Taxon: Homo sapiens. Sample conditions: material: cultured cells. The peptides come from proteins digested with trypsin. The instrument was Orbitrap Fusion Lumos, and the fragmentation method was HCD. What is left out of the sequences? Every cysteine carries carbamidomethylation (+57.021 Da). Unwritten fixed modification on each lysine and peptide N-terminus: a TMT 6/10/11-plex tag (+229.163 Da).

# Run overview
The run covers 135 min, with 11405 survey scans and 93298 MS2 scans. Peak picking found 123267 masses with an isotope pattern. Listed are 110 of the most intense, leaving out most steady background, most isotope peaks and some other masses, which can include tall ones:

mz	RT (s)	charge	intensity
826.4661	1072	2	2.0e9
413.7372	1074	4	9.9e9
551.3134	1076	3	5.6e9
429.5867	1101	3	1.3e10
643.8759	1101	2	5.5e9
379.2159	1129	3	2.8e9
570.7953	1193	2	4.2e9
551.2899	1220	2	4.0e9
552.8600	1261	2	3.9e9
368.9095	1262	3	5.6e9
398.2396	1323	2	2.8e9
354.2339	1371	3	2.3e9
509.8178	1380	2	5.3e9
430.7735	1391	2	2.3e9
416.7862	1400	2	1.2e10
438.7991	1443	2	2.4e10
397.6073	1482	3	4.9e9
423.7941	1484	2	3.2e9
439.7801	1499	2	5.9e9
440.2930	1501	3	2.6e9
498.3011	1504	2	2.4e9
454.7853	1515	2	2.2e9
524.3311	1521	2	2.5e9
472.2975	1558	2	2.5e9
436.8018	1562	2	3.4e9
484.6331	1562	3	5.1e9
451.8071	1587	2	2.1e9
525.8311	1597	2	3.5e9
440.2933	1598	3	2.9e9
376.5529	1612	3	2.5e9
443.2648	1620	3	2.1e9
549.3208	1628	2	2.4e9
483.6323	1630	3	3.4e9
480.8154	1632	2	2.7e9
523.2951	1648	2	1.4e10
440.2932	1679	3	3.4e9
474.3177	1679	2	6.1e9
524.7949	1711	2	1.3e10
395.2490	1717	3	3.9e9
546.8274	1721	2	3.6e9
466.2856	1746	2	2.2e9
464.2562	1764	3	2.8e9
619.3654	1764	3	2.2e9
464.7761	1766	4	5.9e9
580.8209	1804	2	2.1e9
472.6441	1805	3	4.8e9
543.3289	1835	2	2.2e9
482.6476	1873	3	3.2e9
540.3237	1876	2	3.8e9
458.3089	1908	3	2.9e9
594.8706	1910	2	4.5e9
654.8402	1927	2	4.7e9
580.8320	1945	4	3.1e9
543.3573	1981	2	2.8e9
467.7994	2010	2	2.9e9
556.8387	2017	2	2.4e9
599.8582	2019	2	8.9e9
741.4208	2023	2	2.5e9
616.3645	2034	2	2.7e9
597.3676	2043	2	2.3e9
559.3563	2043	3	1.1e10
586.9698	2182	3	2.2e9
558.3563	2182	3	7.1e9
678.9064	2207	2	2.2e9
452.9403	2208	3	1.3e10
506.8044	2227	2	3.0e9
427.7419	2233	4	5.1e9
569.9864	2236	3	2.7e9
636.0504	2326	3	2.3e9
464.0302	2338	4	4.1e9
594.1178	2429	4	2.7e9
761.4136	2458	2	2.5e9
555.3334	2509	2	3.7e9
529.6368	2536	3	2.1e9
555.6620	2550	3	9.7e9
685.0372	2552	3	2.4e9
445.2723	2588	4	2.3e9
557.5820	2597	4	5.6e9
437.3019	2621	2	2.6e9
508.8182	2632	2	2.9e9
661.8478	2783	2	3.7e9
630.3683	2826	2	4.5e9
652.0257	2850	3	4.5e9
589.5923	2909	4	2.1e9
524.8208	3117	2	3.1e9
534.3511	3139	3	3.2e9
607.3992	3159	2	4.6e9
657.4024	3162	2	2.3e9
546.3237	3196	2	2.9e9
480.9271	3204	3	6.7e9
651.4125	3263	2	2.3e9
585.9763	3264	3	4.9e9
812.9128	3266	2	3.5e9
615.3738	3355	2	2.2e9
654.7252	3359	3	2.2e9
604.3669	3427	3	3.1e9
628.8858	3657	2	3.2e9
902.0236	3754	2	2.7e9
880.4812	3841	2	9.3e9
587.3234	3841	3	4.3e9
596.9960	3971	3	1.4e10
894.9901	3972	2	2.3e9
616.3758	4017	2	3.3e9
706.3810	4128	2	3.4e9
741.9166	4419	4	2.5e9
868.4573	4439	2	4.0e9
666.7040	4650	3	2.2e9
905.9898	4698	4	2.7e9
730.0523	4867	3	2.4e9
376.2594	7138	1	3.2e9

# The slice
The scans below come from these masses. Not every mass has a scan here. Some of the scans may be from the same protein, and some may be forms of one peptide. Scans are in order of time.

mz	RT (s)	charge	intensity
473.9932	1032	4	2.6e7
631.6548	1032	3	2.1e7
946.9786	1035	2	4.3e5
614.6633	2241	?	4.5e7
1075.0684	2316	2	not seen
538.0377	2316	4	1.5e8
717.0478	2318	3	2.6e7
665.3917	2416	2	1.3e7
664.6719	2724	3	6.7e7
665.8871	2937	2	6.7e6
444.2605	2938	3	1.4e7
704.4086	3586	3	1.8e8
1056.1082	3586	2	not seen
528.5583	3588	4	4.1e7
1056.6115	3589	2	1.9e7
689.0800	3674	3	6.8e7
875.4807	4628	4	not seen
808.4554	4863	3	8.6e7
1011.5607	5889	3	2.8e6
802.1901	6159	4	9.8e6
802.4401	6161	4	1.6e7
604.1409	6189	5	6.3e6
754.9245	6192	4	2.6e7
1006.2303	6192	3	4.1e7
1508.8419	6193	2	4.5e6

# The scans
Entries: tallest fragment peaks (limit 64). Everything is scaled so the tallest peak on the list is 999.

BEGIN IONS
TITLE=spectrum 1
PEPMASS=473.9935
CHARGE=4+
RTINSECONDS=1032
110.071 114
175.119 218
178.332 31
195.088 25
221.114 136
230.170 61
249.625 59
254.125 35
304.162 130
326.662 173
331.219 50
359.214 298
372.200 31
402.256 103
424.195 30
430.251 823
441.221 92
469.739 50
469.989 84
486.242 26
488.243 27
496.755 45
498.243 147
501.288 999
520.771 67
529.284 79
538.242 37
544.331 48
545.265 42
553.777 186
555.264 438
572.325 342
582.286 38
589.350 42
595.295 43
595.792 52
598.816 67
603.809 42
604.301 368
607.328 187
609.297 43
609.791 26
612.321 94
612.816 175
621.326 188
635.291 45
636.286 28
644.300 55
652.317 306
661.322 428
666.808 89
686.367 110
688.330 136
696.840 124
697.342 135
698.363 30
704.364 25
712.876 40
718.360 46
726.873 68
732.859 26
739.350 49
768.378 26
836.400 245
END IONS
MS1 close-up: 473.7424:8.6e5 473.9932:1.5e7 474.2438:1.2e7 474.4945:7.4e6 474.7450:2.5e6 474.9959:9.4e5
Peaks accounted for:
110.071  imm(H)
175.119  y1+
195.088  internal-GH
221.114  y3++
230.170  tag ion
249.625  y4++
304.162  y2+
326.662  y6++
331.219  a1+
359.214  b1+
372.200  internal-TNR
402.256  a2+
424.195  y3-NH3+
430.251  b2+
441.221  y3+
469.739  precursor-NH3++++
469.989  precursor-NH3++++ isotope
486.242  internal-NTNR
488.243  y9-NH3++
496.755  y9++
498.243  y4+
501.288  b3+
520.771  b8-NH3++
529.284  b8++
538.242  y5-NH3+
544.331  a4+
545.265  y10-NH3++
553.777  y10++
555.264  y5+
572.325  b4+
595.295  y11-H2O++
595.792  y11-NH3++
604.301  y11++
612.321  b10-H2O++
612.816  b10-NH3++
621.326  b10++
635.291  y6-NH3+
652.317  y6+
661.322  y12++
686.367  b5+
688.330  y13-NH3++
696.840  y13++
697.342  y13++ isotope
698.363  b12++
718.360  b13-NH3++
726.873  b13++
739.350  y7+
836.400  y8+
Rank 1: EAAANTNRPSPGGHER (0.99)
Source protein: Nuclear protein 1 (NUPR1, O60356)

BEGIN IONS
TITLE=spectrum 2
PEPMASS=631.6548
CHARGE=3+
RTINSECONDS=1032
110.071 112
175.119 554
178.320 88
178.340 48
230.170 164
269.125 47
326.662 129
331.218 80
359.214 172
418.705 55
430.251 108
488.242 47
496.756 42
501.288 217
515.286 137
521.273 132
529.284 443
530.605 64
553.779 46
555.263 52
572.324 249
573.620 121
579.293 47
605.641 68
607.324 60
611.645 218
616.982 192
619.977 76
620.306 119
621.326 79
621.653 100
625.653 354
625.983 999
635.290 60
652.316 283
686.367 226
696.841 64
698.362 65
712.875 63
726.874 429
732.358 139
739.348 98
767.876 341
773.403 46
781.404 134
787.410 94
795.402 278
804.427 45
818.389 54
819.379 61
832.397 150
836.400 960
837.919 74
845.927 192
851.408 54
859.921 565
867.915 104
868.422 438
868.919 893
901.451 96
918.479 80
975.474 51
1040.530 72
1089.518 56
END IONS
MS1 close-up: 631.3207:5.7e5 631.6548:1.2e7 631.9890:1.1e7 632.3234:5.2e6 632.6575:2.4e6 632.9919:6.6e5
The same neutral mass as scan 1, at another charge and at about the same time. The peaks in common include that scan's y5+, y6+, y6++, y7+, y8+, y9++, y10++ and y13++.
Peaks accounted for:
110.071  imm(H)
175.119  y1+
230.170  tag ion
326.662  y6++
331.218  a1+
359.214  b1+
418.705  y8++
430.251  b2+
488.242  y9-NH3++
496.756  y9++
501.288  b3+
529.284  b8++
553.779  y10++
555.263  y5+
572.324  b4+
621.326  b10++
625.653  precursor-H2O+++
625.983  precursor-NH3+++
635.290  y6-NH3+
652.316  y6+
686.367  b5+
696.841  y13++
698.362  b12++
726.874  b13++
732.358  y14++
739.348  y7+
767.876  y15++
787.410  b6+
795.402  b14++
818.389  y8-H2O+
819.379  y8-NH3+
836.400  y8+
851.408  b15-NH3++
859.921  b15++
901.451  b7+
975.474  y9-NH3+
1040.530  b8-NH3+
1089.518  y10-NH3+
Rank 1: EAAANTNRPSPGGHER (0.99)
Source protein: Nuclear protein 1 (NUPR1, O60356)

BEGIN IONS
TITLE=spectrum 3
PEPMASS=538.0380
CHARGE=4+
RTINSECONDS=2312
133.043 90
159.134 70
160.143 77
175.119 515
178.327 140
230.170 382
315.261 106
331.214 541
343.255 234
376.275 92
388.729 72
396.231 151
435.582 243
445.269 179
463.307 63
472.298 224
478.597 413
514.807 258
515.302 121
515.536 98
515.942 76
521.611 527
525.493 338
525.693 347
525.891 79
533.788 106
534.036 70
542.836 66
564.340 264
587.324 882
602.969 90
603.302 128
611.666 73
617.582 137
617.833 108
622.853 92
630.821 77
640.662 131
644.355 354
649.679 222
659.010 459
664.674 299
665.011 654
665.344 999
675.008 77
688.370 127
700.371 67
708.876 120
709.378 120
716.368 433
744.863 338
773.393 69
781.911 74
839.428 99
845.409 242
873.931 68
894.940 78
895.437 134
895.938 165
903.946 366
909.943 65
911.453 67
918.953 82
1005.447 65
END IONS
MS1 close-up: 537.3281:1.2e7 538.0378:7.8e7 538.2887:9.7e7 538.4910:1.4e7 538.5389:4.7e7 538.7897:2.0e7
Peaks accounted for:
133.043  imm(C(cam))
175.119  y1+
230.170  tag ion
315.261  a1+
331.214  y3++
343.255  b1+
388.729  y4++
435.582  y8+++
445.269  y5++
472.298  b2+
478.597  y9+++
514.807  y6-NH3++
521.611  y10+++
533.788  precursor-NH3++++
534.036  precursor-NH3++++ isotope
564.340  y7-NH3++
587.324  b3+
602.969  y12+++
603.302  y12+++ isotope
644.355  y8-NH3++
659.010  b12+++
688.370  a4+
708.876  y9-NH3++
709.378  y9-NH3++ isotope
716.368  b4+
744.863  b10++
773.393  y10-NH3++
781.911  y10++
839.428  y11++
845.409  b5+
894.940  y12-H2O++
895.437  y12-NH3++
895.938  y12-NH3++ isotope
903.946  y12++
1005.447  b6+
Rank 1: IEDEECVRLDKER (0.99)
Source protein: Parafibromin (CDC73, Q6P1J9)

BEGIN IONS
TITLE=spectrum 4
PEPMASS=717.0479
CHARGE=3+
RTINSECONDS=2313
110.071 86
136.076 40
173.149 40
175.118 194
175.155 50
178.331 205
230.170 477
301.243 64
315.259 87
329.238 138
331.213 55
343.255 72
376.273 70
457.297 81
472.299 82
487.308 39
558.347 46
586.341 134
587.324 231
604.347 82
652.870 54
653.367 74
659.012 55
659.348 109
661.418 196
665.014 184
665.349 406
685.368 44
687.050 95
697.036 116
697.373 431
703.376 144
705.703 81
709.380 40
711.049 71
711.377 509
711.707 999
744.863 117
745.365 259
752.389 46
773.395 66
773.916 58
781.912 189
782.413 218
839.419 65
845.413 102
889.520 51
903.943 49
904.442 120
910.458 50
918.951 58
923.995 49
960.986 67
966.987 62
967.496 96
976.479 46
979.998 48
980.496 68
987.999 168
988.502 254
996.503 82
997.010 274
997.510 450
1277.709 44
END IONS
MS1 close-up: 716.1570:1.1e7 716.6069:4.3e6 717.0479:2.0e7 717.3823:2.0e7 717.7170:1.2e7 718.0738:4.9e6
Same neutral mass as scan 3, at another charge and at about the same time. Recurring here: that scan's b3+, b5+, b10++, y1+, y3++, y10++, y11++ and y12++.
Peaks accounted for:
175.118  y1+
230.170  tag ion
315.259  a1+
331.213  y3++
343.255  b1+
472.299  b2+
587.324  b3+
652.870  y8++
653.367  y8++ isotope
661.418  y3+
711.049  precursor-H2O+++
711.377  precursor-NH3+++
711.707  precursor-NH3+++ isotope
744.863  b10++
773.395  y10-NH3++
781.912  y10++
782.413  y10++ isotope
839.419  y11++
845.413  b5+
889.520  y5+
903.943  y12++
987.999  b12++
988.502  b12++ isotope
Rank 1: IEDEECVRLDKER (0.99)
Source protein: Parafibromin (CDC73, Q6P1J9)

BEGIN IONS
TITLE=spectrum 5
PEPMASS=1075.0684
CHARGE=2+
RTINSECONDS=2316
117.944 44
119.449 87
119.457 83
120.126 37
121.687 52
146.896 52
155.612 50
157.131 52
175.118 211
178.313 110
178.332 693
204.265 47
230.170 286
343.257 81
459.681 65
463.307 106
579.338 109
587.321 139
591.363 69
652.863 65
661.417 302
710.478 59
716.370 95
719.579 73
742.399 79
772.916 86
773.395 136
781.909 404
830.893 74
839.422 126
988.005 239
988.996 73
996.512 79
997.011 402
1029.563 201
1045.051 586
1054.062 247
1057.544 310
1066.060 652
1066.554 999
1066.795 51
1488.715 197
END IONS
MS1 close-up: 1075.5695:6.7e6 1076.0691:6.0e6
Same neutral mass as scan 4, in a different charge state and at about the same time. Shared peaks include scan 4's b1+, b3+, b12++, y1+, y3+, y8++, y10++ and y11++.
Peaks accounted for:
175.118  y1+
230.170  tag ion
343.257  b1+
587.321  b3+
652.863  y8++
661.417  y3+
716.370  b4+
773.395  y10-NH3++
781.909  y10++
839.422  y11++
988.005  b12++
1066.060  precursor-H2O++
1066.554  precursor-NH3++
1488.715  b10+
Rank 1: IEDEECVRLDKER (0.99)
Source protein: Parafibromin (CDC73, Q6P1J9)

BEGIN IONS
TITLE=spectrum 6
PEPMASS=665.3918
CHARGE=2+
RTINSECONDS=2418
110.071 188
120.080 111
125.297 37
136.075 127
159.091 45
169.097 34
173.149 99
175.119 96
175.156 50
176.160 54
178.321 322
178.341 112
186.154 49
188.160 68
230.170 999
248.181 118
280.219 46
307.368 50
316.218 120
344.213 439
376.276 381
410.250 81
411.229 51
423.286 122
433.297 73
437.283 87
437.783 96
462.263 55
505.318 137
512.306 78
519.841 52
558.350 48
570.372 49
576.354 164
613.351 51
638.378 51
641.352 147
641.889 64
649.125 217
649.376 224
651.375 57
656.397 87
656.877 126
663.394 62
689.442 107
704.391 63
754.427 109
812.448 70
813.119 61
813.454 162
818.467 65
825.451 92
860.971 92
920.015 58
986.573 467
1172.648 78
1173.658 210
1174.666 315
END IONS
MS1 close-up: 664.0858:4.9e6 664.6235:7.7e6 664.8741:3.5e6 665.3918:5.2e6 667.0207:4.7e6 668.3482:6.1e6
Peaks accounted for:
230.170  tag ion
316.218  a1+
344.213  b1+
376.276  y1+
505.318  y2+
512.306  b3+
558.350  y3-H2O+
576.354  y3+
613.351  a4+
641.352  b4+
656.397  precursor-H2O++
656.877  precursor-NH3++
689.442  y4+
754.427  b5+
818.467  y5+
825.451  b6+
986.573  y7+
Rank 1: NPAELAEK (0.99)
Source protein: Ataxin-1-like (ATXN1L, P0C7T5)

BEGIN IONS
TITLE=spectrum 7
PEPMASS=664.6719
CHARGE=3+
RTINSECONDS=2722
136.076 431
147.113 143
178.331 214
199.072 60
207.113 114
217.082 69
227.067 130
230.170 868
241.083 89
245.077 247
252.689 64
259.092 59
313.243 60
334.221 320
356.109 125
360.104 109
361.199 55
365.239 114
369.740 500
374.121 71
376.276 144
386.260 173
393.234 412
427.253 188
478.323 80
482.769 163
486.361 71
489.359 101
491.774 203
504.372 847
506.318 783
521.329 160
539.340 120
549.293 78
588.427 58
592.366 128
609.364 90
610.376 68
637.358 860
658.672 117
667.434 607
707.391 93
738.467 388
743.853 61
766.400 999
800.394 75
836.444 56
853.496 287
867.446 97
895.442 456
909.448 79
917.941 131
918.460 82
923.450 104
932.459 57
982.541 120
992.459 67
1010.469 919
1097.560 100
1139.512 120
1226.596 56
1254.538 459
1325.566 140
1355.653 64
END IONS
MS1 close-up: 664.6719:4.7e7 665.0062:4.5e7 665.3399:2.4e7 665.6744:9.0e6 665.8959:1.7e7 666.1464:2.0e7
Peaks accounted for: none
Rank 1: unidentified

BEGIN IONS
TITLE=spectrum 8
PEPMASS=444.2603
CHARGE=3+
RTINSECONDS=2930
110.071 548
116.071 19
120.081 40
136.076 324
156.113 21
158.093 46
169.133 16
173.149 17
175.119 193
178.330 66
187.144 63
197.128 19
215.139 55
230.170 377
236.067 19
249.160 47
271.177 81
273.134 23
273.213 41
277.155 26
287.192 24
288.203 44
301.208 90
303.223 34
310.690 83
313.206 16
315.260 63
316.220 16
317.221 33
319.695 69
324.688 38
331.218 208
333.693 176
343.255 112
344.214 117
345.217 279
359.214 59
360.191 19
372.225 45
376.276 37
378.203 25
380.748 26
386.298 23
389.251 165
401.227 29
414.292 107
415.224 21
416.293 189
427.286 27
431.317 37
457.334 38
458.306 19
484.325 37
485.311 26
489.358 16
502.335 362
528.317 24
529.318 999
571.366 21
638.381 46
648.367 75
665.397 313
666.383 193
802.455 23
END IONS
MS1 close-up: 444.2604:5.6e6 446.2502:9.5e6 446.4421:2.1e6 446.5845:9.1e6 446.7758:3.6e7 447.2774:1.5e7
Peaks accounted for:
110.071  imm(H)
136.076  imm(Y)
158.093  y1-NH3+
175.119  y1+
187.144  internal-LT-CO
197.128  internal-LT-H2O
215.139  internal-LT
230.170  tag ion
249.160  internal-YL-CO
271.177  y2-NH3+
273.213  a1+
277.155  internal-YL
288.203  y2+
301.208  b1+
324.688  b4-H2O++
333.693  b4++
360.191  internal-YLT-H2O
372.225  y3-NH3+
378.203  internal-YLT
386.298  a2+
389.251  y3+
414.292  b2+
415.224  b5++
484.325  y4-H2O+
485.311  y4-NH3+
502.335  y4+
529.318  b3+
638.381  a4+
648.367  b4-H2O+
665.397  y5+
666.383  b4+
802.455  y6+
Rank 1: ALDHYLTLR (0.99)
Source protein: Sodium channel modifier 1 (SCNM1, Q9BWG6)

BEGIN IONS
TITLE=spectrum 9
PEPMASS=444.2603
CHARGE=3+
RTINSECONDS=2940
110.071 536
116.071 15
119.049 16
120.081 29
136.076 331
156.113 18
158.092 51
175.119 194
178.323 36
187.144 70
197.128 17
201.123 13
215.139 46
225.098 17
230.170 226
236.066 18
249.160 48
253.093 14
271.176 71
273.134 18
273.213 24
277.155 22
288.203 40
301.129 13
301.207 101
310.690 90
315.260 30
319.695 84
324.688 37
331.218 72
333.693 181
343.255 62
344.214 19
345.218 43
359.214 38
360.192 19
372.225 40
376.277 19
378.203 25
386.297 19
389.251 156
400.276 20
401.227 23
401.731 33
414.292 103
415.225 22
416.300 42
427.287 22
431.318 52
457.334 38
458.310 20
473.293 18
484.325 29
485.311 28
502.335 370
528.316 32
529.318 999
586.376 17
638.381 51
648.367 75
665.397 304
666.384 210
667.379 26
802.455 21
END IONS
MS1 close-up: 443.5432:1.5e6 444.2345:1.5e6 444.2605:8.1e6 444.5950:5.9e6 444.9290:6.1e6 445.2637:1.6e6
The same precursor as scan 8 and at about the same time. The peaks in common include that scan's b4++, b5++, y1+, y2+, y3+, y4+, y5+ and y6+.
Peaks accounted for:
110.071  imm(H)
136.076  imm(Y)
158.092  y1-NH3+
175.119  y1+
187.144  internal-LT-CO
197.128  internal-LT-H2O
215.139  internal-LT
225.098  internal-DH-CO
230.170  tag ion
249.160  internal-YL-CO
253.093  internal-DH
271.176  y2-NH3+
273.134  internal-HY-CO
273.213  a1+
277.155  internal-YL
288.203  y2+
301.129  internal-HY
301.207  b1+
324.688  b4-H2O++
333.693  b4++
360.192  internal-YLT-H2O
372.225  y3-NH3+
378.203  internal-YLT
386.297  a2+
389.251  y3+
401.731  y6++
414.292  b2+
415.225  b5++
484.325  y4-H2O+
485.311  y4-NH3+
502.335  y4+
529.318  b3+
638.381  a4+
648.367  b4-H2O+
665.397  y5+
666.384  b4+
802.455  y6+
Rank 1: ALDHYLTLR (0.99)
Source protein: Sodium channel modifier 1 (SCNM1, Q9BWG6)

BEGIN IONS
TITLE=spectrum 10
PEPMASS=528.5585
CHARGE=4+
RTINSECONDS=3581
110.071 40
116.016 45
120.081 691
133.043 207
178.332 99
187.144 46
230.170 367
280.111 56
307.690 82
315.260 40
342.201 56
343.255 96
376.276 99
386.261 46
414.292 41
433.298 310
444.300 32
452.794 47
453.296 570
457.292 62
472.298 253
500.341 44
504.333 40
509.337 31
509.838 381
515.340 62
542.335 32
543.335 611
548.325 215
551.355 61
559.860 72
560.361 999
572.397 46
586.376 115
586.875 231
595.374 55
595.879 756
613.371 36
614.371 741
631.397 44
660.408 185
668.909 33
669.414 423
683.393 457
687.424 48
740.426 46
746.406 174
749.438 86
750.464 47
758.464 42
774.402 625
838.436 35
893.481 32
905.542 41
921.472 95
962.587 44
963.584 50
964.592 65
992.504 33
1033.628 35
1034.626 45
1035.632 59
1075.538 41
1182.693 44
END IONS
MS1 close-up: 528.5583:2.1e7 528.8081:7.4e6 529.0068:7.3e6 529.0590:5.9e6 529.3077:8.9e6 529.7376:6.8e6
Peaks accounted for:
120.081  imm(F)
133.043  imm(C(cam))
230.170  tag ion
315.260  a1+
343.255  b1+
376.276  y1+
433.298  y2+
444.300  a2+
453.296  y4++
472.298  b2+
509.838  y5++
515.340  a3+
543.335  b3+
548.325  y3+
551.355  y6-H2O++
560.361  y6++
572.397  internal-TIK
586.376  a4+
586.875  y7-H2O++
595.879  y7++
614.371  b4+
660.408  y8-H2O++
669.414  y8++
687.424  internal-TIKD
740.426  y9-H2O++
746.406  a5+
774.402  b5+
893.481  a6+
921.472  b6+
992.504  b7+
1075.538  b8-H2O+
Rank 1: IEAACFATIKDGK (0.99)
Source protein: Isocitrate dehydrogenase [NAD] subunit alpha, mitochondrial (IDH3A, P50213)

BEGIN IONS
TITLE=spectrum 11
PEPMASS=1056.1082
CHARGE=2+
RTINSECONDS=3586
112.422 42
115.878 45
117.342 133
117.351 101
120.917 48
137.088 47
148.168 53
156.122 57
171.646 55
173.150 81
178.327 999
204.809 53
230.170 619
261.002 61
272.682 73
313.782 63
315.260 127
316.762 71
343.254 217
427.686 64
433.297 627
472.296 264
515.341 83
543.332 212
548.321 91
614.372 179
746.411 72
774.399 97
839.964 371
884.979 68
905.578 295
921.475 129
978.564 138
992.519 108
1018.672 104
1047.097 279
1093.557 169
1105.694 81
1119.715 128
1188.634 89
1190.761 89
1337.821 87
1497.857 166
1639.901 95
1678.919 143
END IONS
The same neutral mass as scan 10, at another charge and at about the same time. Recurring here: scan 10's b2+, b3+, b4+, b5+, b6+, b7+, y2+ and y3+.
Peaks accounted for:
230.170  tag ion
315.260  a1+
343.254  b1+
433.297  y2+
472.296  b2+
515.341  a3+
543.332  b3+
548.321  y3+
614.372  b4+
746.411  a5+
774.399  b5+
839.964  b11++
884.979  y12++
905.578  y4+
921.475  b6+
992.519  b7+
1018.672  y5+
1047.097  precursor-H2O++
1093.557  b8+
1119.715  y6+
1188.634  b9-H2O+
1190.761  y7+
1337.821  y8+
1497.857  y9+
1639.901  y11+
1678.919  b11+
Rank 1: IEAACFATIKDGK (0.99)
Source protein: Isocitrate dehydrogenase [NAD] subunit alpha, mitochondrial (IDH3A, P50213)

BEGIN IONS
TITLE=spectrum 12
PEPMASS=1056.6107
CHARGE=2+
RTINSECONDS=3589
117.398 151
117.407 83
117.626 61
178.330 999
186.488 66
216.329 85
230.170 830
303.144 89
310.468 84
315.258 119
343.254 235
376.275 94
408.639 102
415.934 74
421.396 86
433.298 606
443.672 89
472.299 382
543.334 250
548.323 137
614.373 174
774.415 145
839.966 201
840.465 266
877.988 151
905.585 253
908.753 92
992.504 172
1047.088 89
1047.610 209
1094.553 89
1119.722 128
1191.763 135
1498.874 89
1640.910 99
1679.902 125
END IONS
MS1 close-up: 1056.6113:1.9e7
Peaks accounted for:
230.170  tag ion
315.258  a1+
343.254  b1+
376.275  y1+
433.298  y2+
472.299  b2+
543.334  b3+
548.323  y3+
614.373  b4+
774.415  b5+
839.966  b11++
840.465  b11++ isotope
905.585  y4+
992.504  b7+
1047.610  precursor-NH3++
1119.722  y6+
Rank 1: IEAACFATIKDGK as its M+1 isotope (0.99)
Source protein: Isocitrate dehydrogenase [NAD] subunit alpha, mitochondrial (IDH3A, P50213)

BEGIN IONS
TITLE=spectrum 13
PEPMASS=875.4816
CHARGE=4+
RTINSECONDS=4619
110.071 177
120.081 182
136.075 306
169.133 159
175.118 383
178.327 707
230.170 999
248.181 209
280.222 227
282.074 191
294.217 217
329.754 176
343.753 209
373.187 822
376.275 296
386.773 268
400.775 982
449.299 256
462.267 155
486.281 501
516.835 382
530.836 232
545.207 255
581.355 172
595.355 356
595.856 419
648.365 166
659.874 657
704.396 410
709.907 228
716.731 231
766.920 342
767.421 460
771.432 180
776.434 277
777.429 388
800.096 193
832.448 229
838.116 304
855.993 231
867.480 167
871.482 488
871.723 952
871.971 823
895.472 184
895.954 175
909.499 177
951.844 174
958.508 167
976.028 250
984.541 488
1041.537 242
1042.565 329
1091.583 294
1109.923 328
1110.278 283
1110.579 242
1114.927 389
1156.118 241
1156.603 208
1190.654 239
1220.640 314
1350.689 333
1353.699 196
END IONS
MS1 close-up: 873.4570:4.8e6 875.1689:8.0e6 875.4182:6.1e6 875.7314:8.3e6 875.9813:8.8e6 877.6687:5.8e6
Peaks accounted for:
136.075  imm(Y)
175.118  y1+
230.170  tag ion
294.217  b1++
343.753  b2++
400.775  b3++
449.299  b4++
462.267  y4+
486.281  y9-NH3++
530.836  b5++
595.355  b6++
595.856  b6++ isotope
648.365  y6+
659.874  b7++
766.920  b9++
767.421  b9++ isotope
776.434  y7+
895.472  b11++
Rank 1: KVNPYEEVDQEKYSNLVQSVLSSR (0.99)
Source protein: Mitochondrial genome maintenance exonuclease 1 (MGME1, Q9BQP7)

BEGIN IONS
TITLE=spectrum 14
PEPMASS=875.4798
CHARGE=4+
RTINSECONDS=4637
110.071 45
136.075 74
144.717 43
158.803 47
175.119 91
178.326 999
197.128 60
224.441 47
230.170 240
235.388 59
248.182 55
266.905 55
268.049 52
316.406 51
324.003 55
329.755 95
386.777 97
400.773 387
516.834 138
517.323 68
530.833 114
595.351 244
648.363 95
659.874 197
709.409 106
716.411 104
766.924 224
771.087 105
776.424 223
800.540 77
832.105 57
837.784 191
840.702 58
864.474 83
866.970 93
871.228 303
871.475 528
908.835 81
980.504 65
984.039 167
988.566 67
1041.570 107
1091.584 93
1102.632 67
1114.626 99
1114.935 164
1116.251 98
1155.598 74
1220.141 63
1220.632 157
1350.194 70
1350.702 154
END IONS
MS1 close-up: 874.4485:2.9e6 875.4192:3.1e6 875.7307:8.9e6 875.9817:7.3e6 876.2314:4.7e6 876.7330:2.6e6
The same precursor as scan 13 and at about the same time. Recurring here: that scan's b3++, b5++, b6++, b7++, b9++, y1+, y6+ and y7+.
Peaks accounted for:
136.075  imm(Y)
175.119  y1+
230.170  tag ion
400.773  b3++
530.833  b5++
595.351  b6++
648.363  y6+
659.874  b7++
709.409  b8++
716.411  b12+++
766.924  b9++
776.424  y7+
800.540  b3+
837.784  b15+++
871.228  precursor-NH3++++
871.475  precursor-NH3++++ isotope
984.039  y15++
988.566  y9+
1041.570  y16++
1102.632  y10+
1155.598  y18++
1220.141  y19++
1350.194  y21++
1350.702  y21++ isotope
Rank 1: KVNPYEEVDQEKYSNLVQSVLSSR (0.99)
Source protein: Mitochondrial genome maintenance exonuclease 1 (MGME1, Q9BQP7)

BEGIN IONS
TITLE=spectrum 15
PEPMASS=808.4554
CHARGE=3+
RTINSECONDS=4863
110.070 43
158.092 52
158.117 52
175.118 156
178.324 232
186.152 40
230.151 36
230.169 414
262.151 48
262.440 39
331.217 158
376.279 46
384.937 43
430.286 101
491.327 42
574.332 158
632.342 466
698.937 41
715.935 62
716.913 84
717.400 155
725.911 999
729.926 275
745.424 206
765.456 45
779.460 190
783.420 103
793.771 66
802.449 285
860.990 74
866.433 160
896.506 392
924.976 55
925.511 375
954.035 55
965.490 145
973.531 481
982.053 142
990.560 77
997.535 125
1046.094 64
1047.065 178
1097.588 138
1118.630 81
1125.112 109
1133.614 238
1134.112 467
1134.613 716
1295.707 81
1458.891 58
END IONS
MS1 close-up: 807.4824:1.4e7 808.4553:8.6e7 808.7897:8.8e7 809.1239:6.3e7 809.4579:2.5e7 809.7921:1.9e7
Peaks accounted for:
158.092  y1-NH3+
175.118  y1+
230.169  tag ion
262.151  y2+
331.217  b1+
430.286  b2+
574.332  y5+
632.342  b4+
716.913  y10-H2O++
717.400  y10-NH3++
725.911  y10++
729.926  b9++
745.424  b5+
779.460  b10++
783.420  y11++
802.449  precursor-H2O+++
860.990  b11++
866.433  y7+
896.506  y13++
925.511  b12++
965.490  y8+
973.531  b7+
982.053  b13++
997.535  y15++
1046.094  b14++
1047.065  y16++
1125.112  b16++
Rank 1: TVSDLIDQKVYELQASR (0.99)
Source protein: Eukaryotic translation initiation factor 3 subunit L (EIF3L, Q9Y262)

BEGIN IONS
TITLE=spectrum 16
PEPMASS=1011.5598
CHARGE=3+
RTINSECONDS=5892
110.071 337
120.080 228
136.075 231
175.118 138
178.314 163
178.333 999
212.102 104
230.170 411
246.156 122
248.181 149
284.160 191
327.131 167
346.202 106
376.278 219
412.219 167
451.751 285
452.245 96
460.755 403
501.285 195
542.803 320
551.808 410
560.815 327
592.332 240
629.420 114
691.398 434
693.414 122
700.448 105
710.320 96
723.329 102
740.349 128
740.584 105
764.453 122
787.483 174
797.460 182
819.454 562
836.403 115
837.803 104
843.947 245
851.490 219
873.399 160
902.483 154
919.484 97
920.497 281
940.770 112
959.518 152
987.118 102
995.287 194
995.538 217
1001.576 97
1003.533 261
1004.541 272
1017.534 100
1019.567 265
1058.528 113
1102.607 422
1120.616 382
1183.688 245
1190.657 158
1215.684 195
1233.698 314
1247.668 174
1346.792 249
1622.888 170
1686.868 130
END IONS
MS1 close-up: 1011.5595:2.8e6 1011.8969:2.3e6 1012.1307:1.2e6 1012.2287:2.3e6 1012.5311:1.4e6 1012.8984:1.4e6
Peaks accounted for:
120.080  imm(F)
230.170  tag ion
327.131  internal-PGDG
376.278  y1+
592.332  b4+
629.420  y4-CH4SO+
691.398  b5+
693.414  y4+
700.448  y5-CH4SO+
764.453  y5+
787.483  y6-CH4SO+
819.454  b6+
843.947  y15++
851.490  y6+
902.483  b7-H2O+
920.497  b7+
1001.576  b8-H2O+
1019.567  b8+
1102.607  b9-H2O+
1120.616  b9+
1183.688  y10-CH4SO+
1190.657  y9+
1215.684  b10-H2O+
1233.698  b10+
1247.668  y10+
1346.792  b11+
1622.888  y15-CH4SO+
1686.868  y15+
Rank 1: FTGGVQTVTLIPGDGIGPEISAAVM[Oxidation]K (0.99)
Source protein: Isocitrate dehydrogenase [NAD] subunit alpha, mitochondrial (IDH3A, P50213)

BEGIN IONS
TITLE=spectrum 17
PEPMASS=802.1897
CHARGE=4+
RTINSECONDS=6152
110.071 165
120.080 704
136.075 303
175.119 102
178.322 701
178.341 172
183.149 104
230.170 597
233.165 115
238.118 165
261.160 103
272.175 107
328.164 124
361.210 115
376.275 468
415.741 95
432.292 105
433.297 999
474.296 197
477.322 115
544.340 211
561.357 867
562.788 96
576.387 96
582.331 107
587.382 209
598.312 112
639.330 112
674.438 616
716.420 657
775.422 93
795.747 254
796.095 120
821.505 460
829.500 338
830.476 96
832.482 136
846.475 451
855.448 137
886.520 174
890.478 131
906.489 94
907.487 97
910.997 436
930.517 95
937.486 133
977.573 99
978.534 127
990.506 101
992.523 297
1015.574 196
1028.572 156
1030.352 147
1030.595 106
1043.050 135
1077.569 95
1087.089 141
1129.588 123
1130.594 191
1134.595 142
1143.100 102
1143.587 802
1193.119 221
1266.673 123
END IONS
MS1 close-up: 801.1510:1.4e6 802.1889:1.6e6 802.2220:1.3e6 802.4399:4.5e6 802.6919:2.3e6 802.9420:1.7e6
Peaks accounted for:
120.080  imm(F)
136.075  imm(Y)
230.170  tag ion
233.165  internal-FL-CO
261.160  internal-FL
361.210  b1+
376.275  y1+
433.297  y2+
474.296  b2+
561.357  y3+
587.382  b3+
674.438  y4+
716.420  b4+
821.505  y5+
829.500  b5+
846.475  b11++
886.520  b6+
910.997  b12++
992.523  b13++
1015.574  b7+
1043.050  b14++
1077.569  b15-H2O++
1087.089  y15-H2O++
1130.594  b8+
1134.595  b16-H2O++
1143.587  b16++
1193.119  b17++
Rank 1: MILELGEDGFKEYTSNVFLQGK (0.99)
Source protein: Mitochondrial genome maintenance exonuclease 1 (MGME1, Q9BQP7)

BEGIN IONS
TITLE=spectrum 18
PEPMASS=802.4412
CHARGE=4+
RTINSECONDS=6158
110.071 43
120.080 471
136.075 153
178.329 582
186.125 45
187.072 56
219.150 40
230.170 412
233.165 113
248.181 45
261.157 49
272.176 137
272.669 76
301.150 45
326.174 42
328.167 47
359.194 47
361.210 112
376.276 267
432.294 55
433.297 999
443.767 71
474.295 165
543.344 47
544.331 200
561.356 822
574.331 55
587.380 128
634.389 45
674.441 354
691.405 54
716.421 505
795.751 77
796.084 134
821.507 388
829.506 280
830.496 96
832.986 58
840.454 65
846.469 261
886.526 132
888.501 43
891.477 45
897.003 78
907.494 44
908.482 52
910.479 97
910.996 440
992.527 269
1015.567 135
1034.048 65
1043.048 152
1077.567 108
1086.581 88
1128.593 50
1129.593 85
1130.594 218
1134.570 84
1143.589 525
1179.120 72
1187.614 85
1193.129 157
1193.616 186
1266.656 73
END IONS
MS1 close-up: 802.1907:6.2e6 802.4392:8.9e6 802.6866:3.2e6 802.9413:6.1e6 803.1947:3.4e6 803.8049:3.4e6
Peaks accounted for:
120.080  imm(F)
136.075  imm(Y)
187.072  internal-GE
230.170  tag ion
272.669  y3-NH3++
301.150  internal-SNV
361.210  b1+
376.276  y1+
433.297  y2+
474.295  b2+
543.344  y3-H2O+
544.331  y3-NH3+
561.356  y3+
587.380  b3+
674.441  y4+
716.421  b4+
821.507  y5+
829.506  b5+
846.469  b11++
886.526  b6+
910.996  b12++
992.527  b13++
1015.567  b7+
1034.048  b14-H2O++
1043.048  b14++
1077.567  b15-H2O++
1130.594  b8+
1143.589  b16++
1187.614  b9+
1193.129  b17++
1266.656  b18++
Rank 1: MILELGEDGFKEYTSNVFLQGK as its M+1 isotope (0.99)
Source protein: Mitochondrial genome maintenance exonuclease 1 (MGME1, Q9BQP7)

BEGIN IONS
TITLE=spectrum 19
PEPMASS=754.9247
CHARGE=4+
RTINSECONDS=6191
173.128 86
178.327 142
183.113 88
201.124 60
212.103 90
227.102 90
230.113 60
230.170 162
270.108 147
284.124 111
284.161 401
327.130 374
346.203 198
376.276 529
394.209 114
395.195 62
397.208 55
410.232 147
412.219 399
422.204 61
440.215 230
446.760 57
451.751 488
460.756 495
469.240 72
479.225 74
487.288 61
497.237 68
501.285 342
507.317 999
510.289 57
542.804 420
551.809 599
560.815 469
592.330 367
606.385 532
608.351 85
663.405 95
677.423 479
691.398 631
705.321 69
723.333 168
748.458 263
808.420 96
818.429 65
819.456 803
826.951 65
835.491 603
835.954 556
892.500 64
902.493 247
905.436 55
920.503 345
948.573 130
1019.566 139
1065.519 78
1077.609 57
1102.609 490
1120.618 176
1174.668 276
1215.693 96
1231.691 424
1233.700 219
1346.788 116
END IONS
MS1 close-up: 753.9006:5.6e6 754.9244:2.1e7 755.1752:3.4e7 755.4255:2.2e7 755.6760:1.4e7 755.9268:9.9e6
Against scan 16, this peptide measures about 15.99 Da lighter. Shared peaks include that scan's b5+, b6+, b7+, b8+, b9+, b10+, b11+ and y1+. Moved by the same mass: scan 16's y4+ to 677.423, y5+ to 748.458, y6+ to 835.491, y9+ to 1174.668, y10+ to 1231.691.
Peaks accounted for:
173.128  internal-TV-CO
183.113  internal-TV-H2O
201.124  internal-TV
212.103  internal-QT-H2O
227.102  internal-PE
230.113  internal-QT
230.170  tag ion
270.108  internal-PGD
284.124  internal-GPE
327.130  internal-PGDG
376.276  y1+
397.208  internal-IGPE
440.215  internal-PGDGI
497.237  internal-PGDGIG
507.317  y2+
592.330  b4+
606.385  y3+
663.405  a5+
677.423  y4+
691.398  b5+
748.458  y5+
819.456  b6+
826.951  y15-H2O++
835.491  y6+
835.954  y15++
892.500  y16++
902.493  b7-H2O+
920.503  b7+
948.573  y7+
1019.566  b8+
1077.609  y8+
1102.609  b9-H2O+
1120.618  b9+
1174.668  y9+
1215.693  b10-H2O+
1231.691  y10+
1233.700  b10+
1346.788  b11+
Rank 1: FTGGVQTVTLIPGDGIGPEISAAVMK (0.99)
Source protein: Isocitrate dehydrogenase [NAD] subunit alpha, mitochondrial (IDH3A, P50213)

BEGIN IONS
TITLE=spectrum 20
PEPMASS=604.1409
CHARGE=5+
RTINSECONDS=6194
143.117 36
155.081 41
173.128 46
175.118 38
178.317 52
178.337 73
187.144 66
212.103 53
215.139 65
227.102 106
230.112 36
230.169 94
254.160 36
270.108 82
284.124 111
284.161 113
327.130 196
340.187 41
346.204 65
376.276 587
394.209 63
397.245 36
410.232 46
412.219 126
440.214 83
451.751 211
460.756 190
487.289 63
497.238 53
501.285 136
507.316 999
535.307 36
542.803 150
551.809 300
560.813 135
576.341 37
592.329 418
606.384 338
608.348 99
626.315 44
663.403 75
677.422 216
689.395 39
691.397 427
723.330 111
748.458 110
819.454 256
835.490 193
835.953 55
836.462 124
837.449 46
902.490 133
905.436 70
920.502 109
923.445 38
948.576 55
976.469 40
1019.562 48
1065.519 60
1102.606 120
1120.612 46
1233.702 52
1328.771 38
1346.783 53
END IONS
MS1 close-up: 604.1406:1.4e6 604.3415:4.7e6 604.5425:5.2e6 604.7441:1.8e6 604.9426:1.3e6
The same neutral mass as scan 19, in a different charge state and at about the same time. Shared peaks include that scan's y1+, y2+, y3+, y4+, y5+, y6+, y7+ and y15++.
Peaks accounted for:
155.081  internal-PG
187.144  internal-TL-CO
212.103  internal-QT-H2O
215.139  internal-TL
227.102  internal-PE
230.112  internal-QT
230.169  tag ion
254.160  y2++
270.108  internal-PGD
284.124  internal-GPE
327.130  internal-PGDG
340.187  internal-PEI
376.276  y1+
440.214  internal-PGDGI
497.238  internal-PGDGIG
507.316  y2+
535.307  b3+
592.329  b4+
606.384  y3+
663.403  a5+
677.422  y4+
691.397  b5+
748.458  y5+
819.454  b6+
835.490  y6+
835.953  y15++
902.490  b7-H2O+
920.502  b7+
948.576  y7+
1019.562  b8+
1102.606  b9-H2O+
1120.612  b9+
1233.702  b10+
1328.771  b11-H2O+
1346.783  b11+
Rank 1: FTGGVQTVTLIPGDGIGPEISAAVMK (0.99)
Source protein: Isocitrate dehydrogenase [NAD] subunit alpha, mitochondrial (IDH3A, P50213)

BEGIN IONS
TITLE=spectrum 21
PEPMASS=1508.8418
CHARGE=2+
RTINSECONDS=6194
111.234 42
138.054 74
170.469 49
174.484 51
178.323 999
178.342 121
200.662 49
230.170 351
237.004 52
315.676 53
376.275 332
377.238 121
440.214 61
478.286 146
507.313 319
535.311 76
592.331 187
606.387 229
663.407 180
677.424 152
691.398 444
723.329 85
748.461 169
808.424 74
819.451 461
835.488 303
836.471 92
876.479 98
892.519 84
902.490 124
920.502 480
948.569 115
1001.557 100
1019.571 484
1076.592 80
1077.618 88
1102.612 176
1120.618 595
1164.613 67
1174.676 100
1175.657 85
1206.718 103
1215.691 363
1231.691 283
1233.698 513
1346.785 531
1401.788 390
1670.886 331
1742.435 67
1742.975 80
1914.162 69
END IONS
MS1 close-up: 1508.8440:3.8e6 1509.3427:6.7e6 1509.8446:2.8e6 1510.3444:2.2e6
The same neutral mass as scan 19, at another charge and at about the same time. Shared peaks include that scan's y3+, y4+, y5+, y6+, y7+, y8+, y9+ and y10+.
Peaks accounted for:
230.170  tag ion
376.275  y1+
377.238  b1+
440.214  internal-PGDGI
478.286  b2+
507.313  y2+
535.311  b3+
592.331  b4+
606.387  y3+
677.424  y4+
691.398  b5+
748.461  y5+
819.451  b6+
835.488  y6+
902.490  b7-H2O+
920.502  b7+
948.569  y7+
1001.557  b8-H2O+
1019.571  b8+
1077.618  y8+
1102.612  b9-H2O+
1120.618  b9+
1174.676  y9+
1215.691  b10-H2O+
1231.691  y10+
1233.698  b10+
1346.785  b11+
1401.788  y12+
1670.886  y15+
Rank 1: FTGGVQTVTLIPGDGIGPEISAAVMK (0.99)
Source protein: Isocitrate dehydrogenase [NAD] subunit alpha, mitochondrial (IDH3A, P50213)

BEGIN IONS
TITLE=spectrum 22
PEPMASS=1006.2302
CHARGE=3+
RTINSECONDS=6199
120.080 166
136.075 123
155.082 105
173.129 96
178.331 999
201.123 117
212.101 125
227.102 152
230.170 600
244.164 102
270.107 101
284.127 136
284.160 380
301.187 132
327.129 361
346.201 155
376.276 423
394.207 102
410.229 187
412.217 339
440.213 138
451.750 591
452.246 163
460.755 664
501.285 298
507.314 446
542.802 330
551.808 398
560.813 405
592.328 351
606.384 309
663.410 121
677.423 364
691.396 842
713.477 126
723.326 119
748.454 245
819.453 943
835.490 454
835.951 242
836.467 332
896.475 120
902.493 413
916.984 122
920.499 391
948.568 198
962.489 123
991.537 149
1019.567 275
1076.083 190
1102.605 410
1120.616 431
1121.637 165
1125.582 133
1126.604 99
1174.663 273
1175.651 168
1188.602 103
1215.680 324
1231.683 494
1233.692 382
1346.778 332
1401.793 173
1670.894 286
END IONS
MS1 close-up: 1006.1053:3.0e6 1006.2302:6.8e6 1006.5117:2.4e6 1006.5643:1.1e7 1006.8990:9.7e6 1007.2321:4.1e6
Same neutral mass as scan 21, at another charge and at about the same time. The peaks in common include that scan's y4+, y5+, y6+, y7+, y9+, y10+, y12+ and y15+.
Peaks accounted for:
120.080  imm(F)
155.082  internal-PG
173.129  internal-TV-CO
201.123  internal-TV
227.102  internal-PE
230.170  tag ion
270.107  internal-PGD
327.129  internal-PGDG
376.276  y1+
440.213  internal-PGDGI
507.314  y2+
592.328  b4+
606.384  y3+
677.423  y4+
691.396  b5+
748.454  y5+
819.453  b6+
835.490  y6+
835.951  y15++
902.493  b7-H2O+
920.499  b7+
948.568  y7+
1019.567  b8+
1102.605  b9-H2O+
1120.616  b9+
1174.663  y9+
1215.680  b10-H2O+
1231.683  y10+
1233.692  b10+
1346.778  b11+
1401.793  y12+
1670.894  y15+
Rank 1: FTGGVQTVTLIPGDGIGPEISAAVMK (0.99)
Source protein: Isocitrate dehydrogenase [NAD] subunit alpha, mitochondrial (IDH3A, P50213)

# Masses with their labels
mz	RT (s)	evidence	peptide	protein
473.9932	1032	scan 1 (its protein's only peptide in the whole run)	EAAANTNRPSPGGHER	NUPR1 (rests on one peptide)
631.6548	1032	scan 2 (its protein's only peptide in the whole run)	EAAANTNRPSPGGHER	NUPR1 (rests on one peptide)
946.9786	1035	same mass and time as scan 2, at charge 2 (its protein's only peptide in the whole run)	EAAANTNRPSPGGHER	NUPR1 (rests on one peptide)
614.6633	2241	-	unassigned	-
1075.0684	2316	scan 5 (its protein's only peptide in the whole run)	IEDEECVRLDKER	CDC73 (rests on one peptide)
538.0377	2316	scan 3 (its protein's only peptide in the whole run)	IEDEECVRLDKER	CDC73 (rests on one peptide)
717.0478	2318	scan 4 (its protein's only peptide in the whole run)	IEDEECVRLDKER	CDC73 (rests on one peptide)
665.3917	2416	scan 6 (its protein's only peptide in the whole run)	NPAELAEK	ATXN1L (rests on one peptide)
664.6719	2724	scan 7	unassigned	-
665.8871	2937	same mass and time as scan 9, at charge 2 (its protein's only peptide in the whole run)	ALDHYLTLR	SCNM1 (rests on one peptide)
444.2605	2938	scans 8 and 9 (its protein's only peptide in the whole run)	ALDHYLTLR	SCNM1 (rests on one peptide)
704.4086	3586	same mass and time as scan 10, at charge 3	IEAACFATIKDGK	IDH3A
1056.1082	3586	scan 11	IEAACFATIKDGK	IDH3A
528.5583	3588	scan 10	IEAACFATIKDGK	IDH3A
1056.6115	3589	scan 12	IEAACFATIKDGK as its M+1 isotope	IDH3A
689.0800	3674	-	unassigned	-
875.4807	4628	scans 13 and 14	KVNPYEEVDQEKYSNLVQSVLSSR	MGME1
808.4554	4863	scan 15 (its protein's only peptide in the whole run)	TVSDLIDQKVYELQASR	EIF3L (rests on one peptide)
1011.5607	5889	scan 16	FTGGVQTVTLIPGDGIGPEISAAVM[Oxidation]K	IDH3A
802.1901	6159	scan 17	MILELGEDGFKEYTSNVFLQGK	MGME1
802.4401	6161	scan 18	MILELGEDGFKEYTSNVFLQGK as its M+1 isotope	MGME1
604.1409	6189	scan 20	FTGGVQTVTLIPGDGIGPEISAAVMK	IDH3A
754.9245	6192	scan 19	FTGGVQTVTLIPGDGIGPEISAAVMK	IDH3A
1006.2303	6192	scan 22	FTGGVQTVTLIPGDGIGPEISAAVMK	IDH3A
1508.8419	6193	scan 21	FTGGVQTVTLIPGDGIGPEISAAVMK	IDH3A

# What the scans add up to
- Scans 10, 11, 12, 16, 19, 20, 21 and 22: 2 peptides of Isocitrate dehydrogenase [NAD] subunit alpha, mitochondrial (IDH3A, P50213). These scans cover residues 27-52 and 327-339 of its 366 residues.
- Scans 13, 14, 17 and 18: 2 peptides of Mitochondrial genome maintenance exonuclease 1 (MGME1, Q9BQP7). These scans cover residues 40-63 and 156-177 of its 344 residues.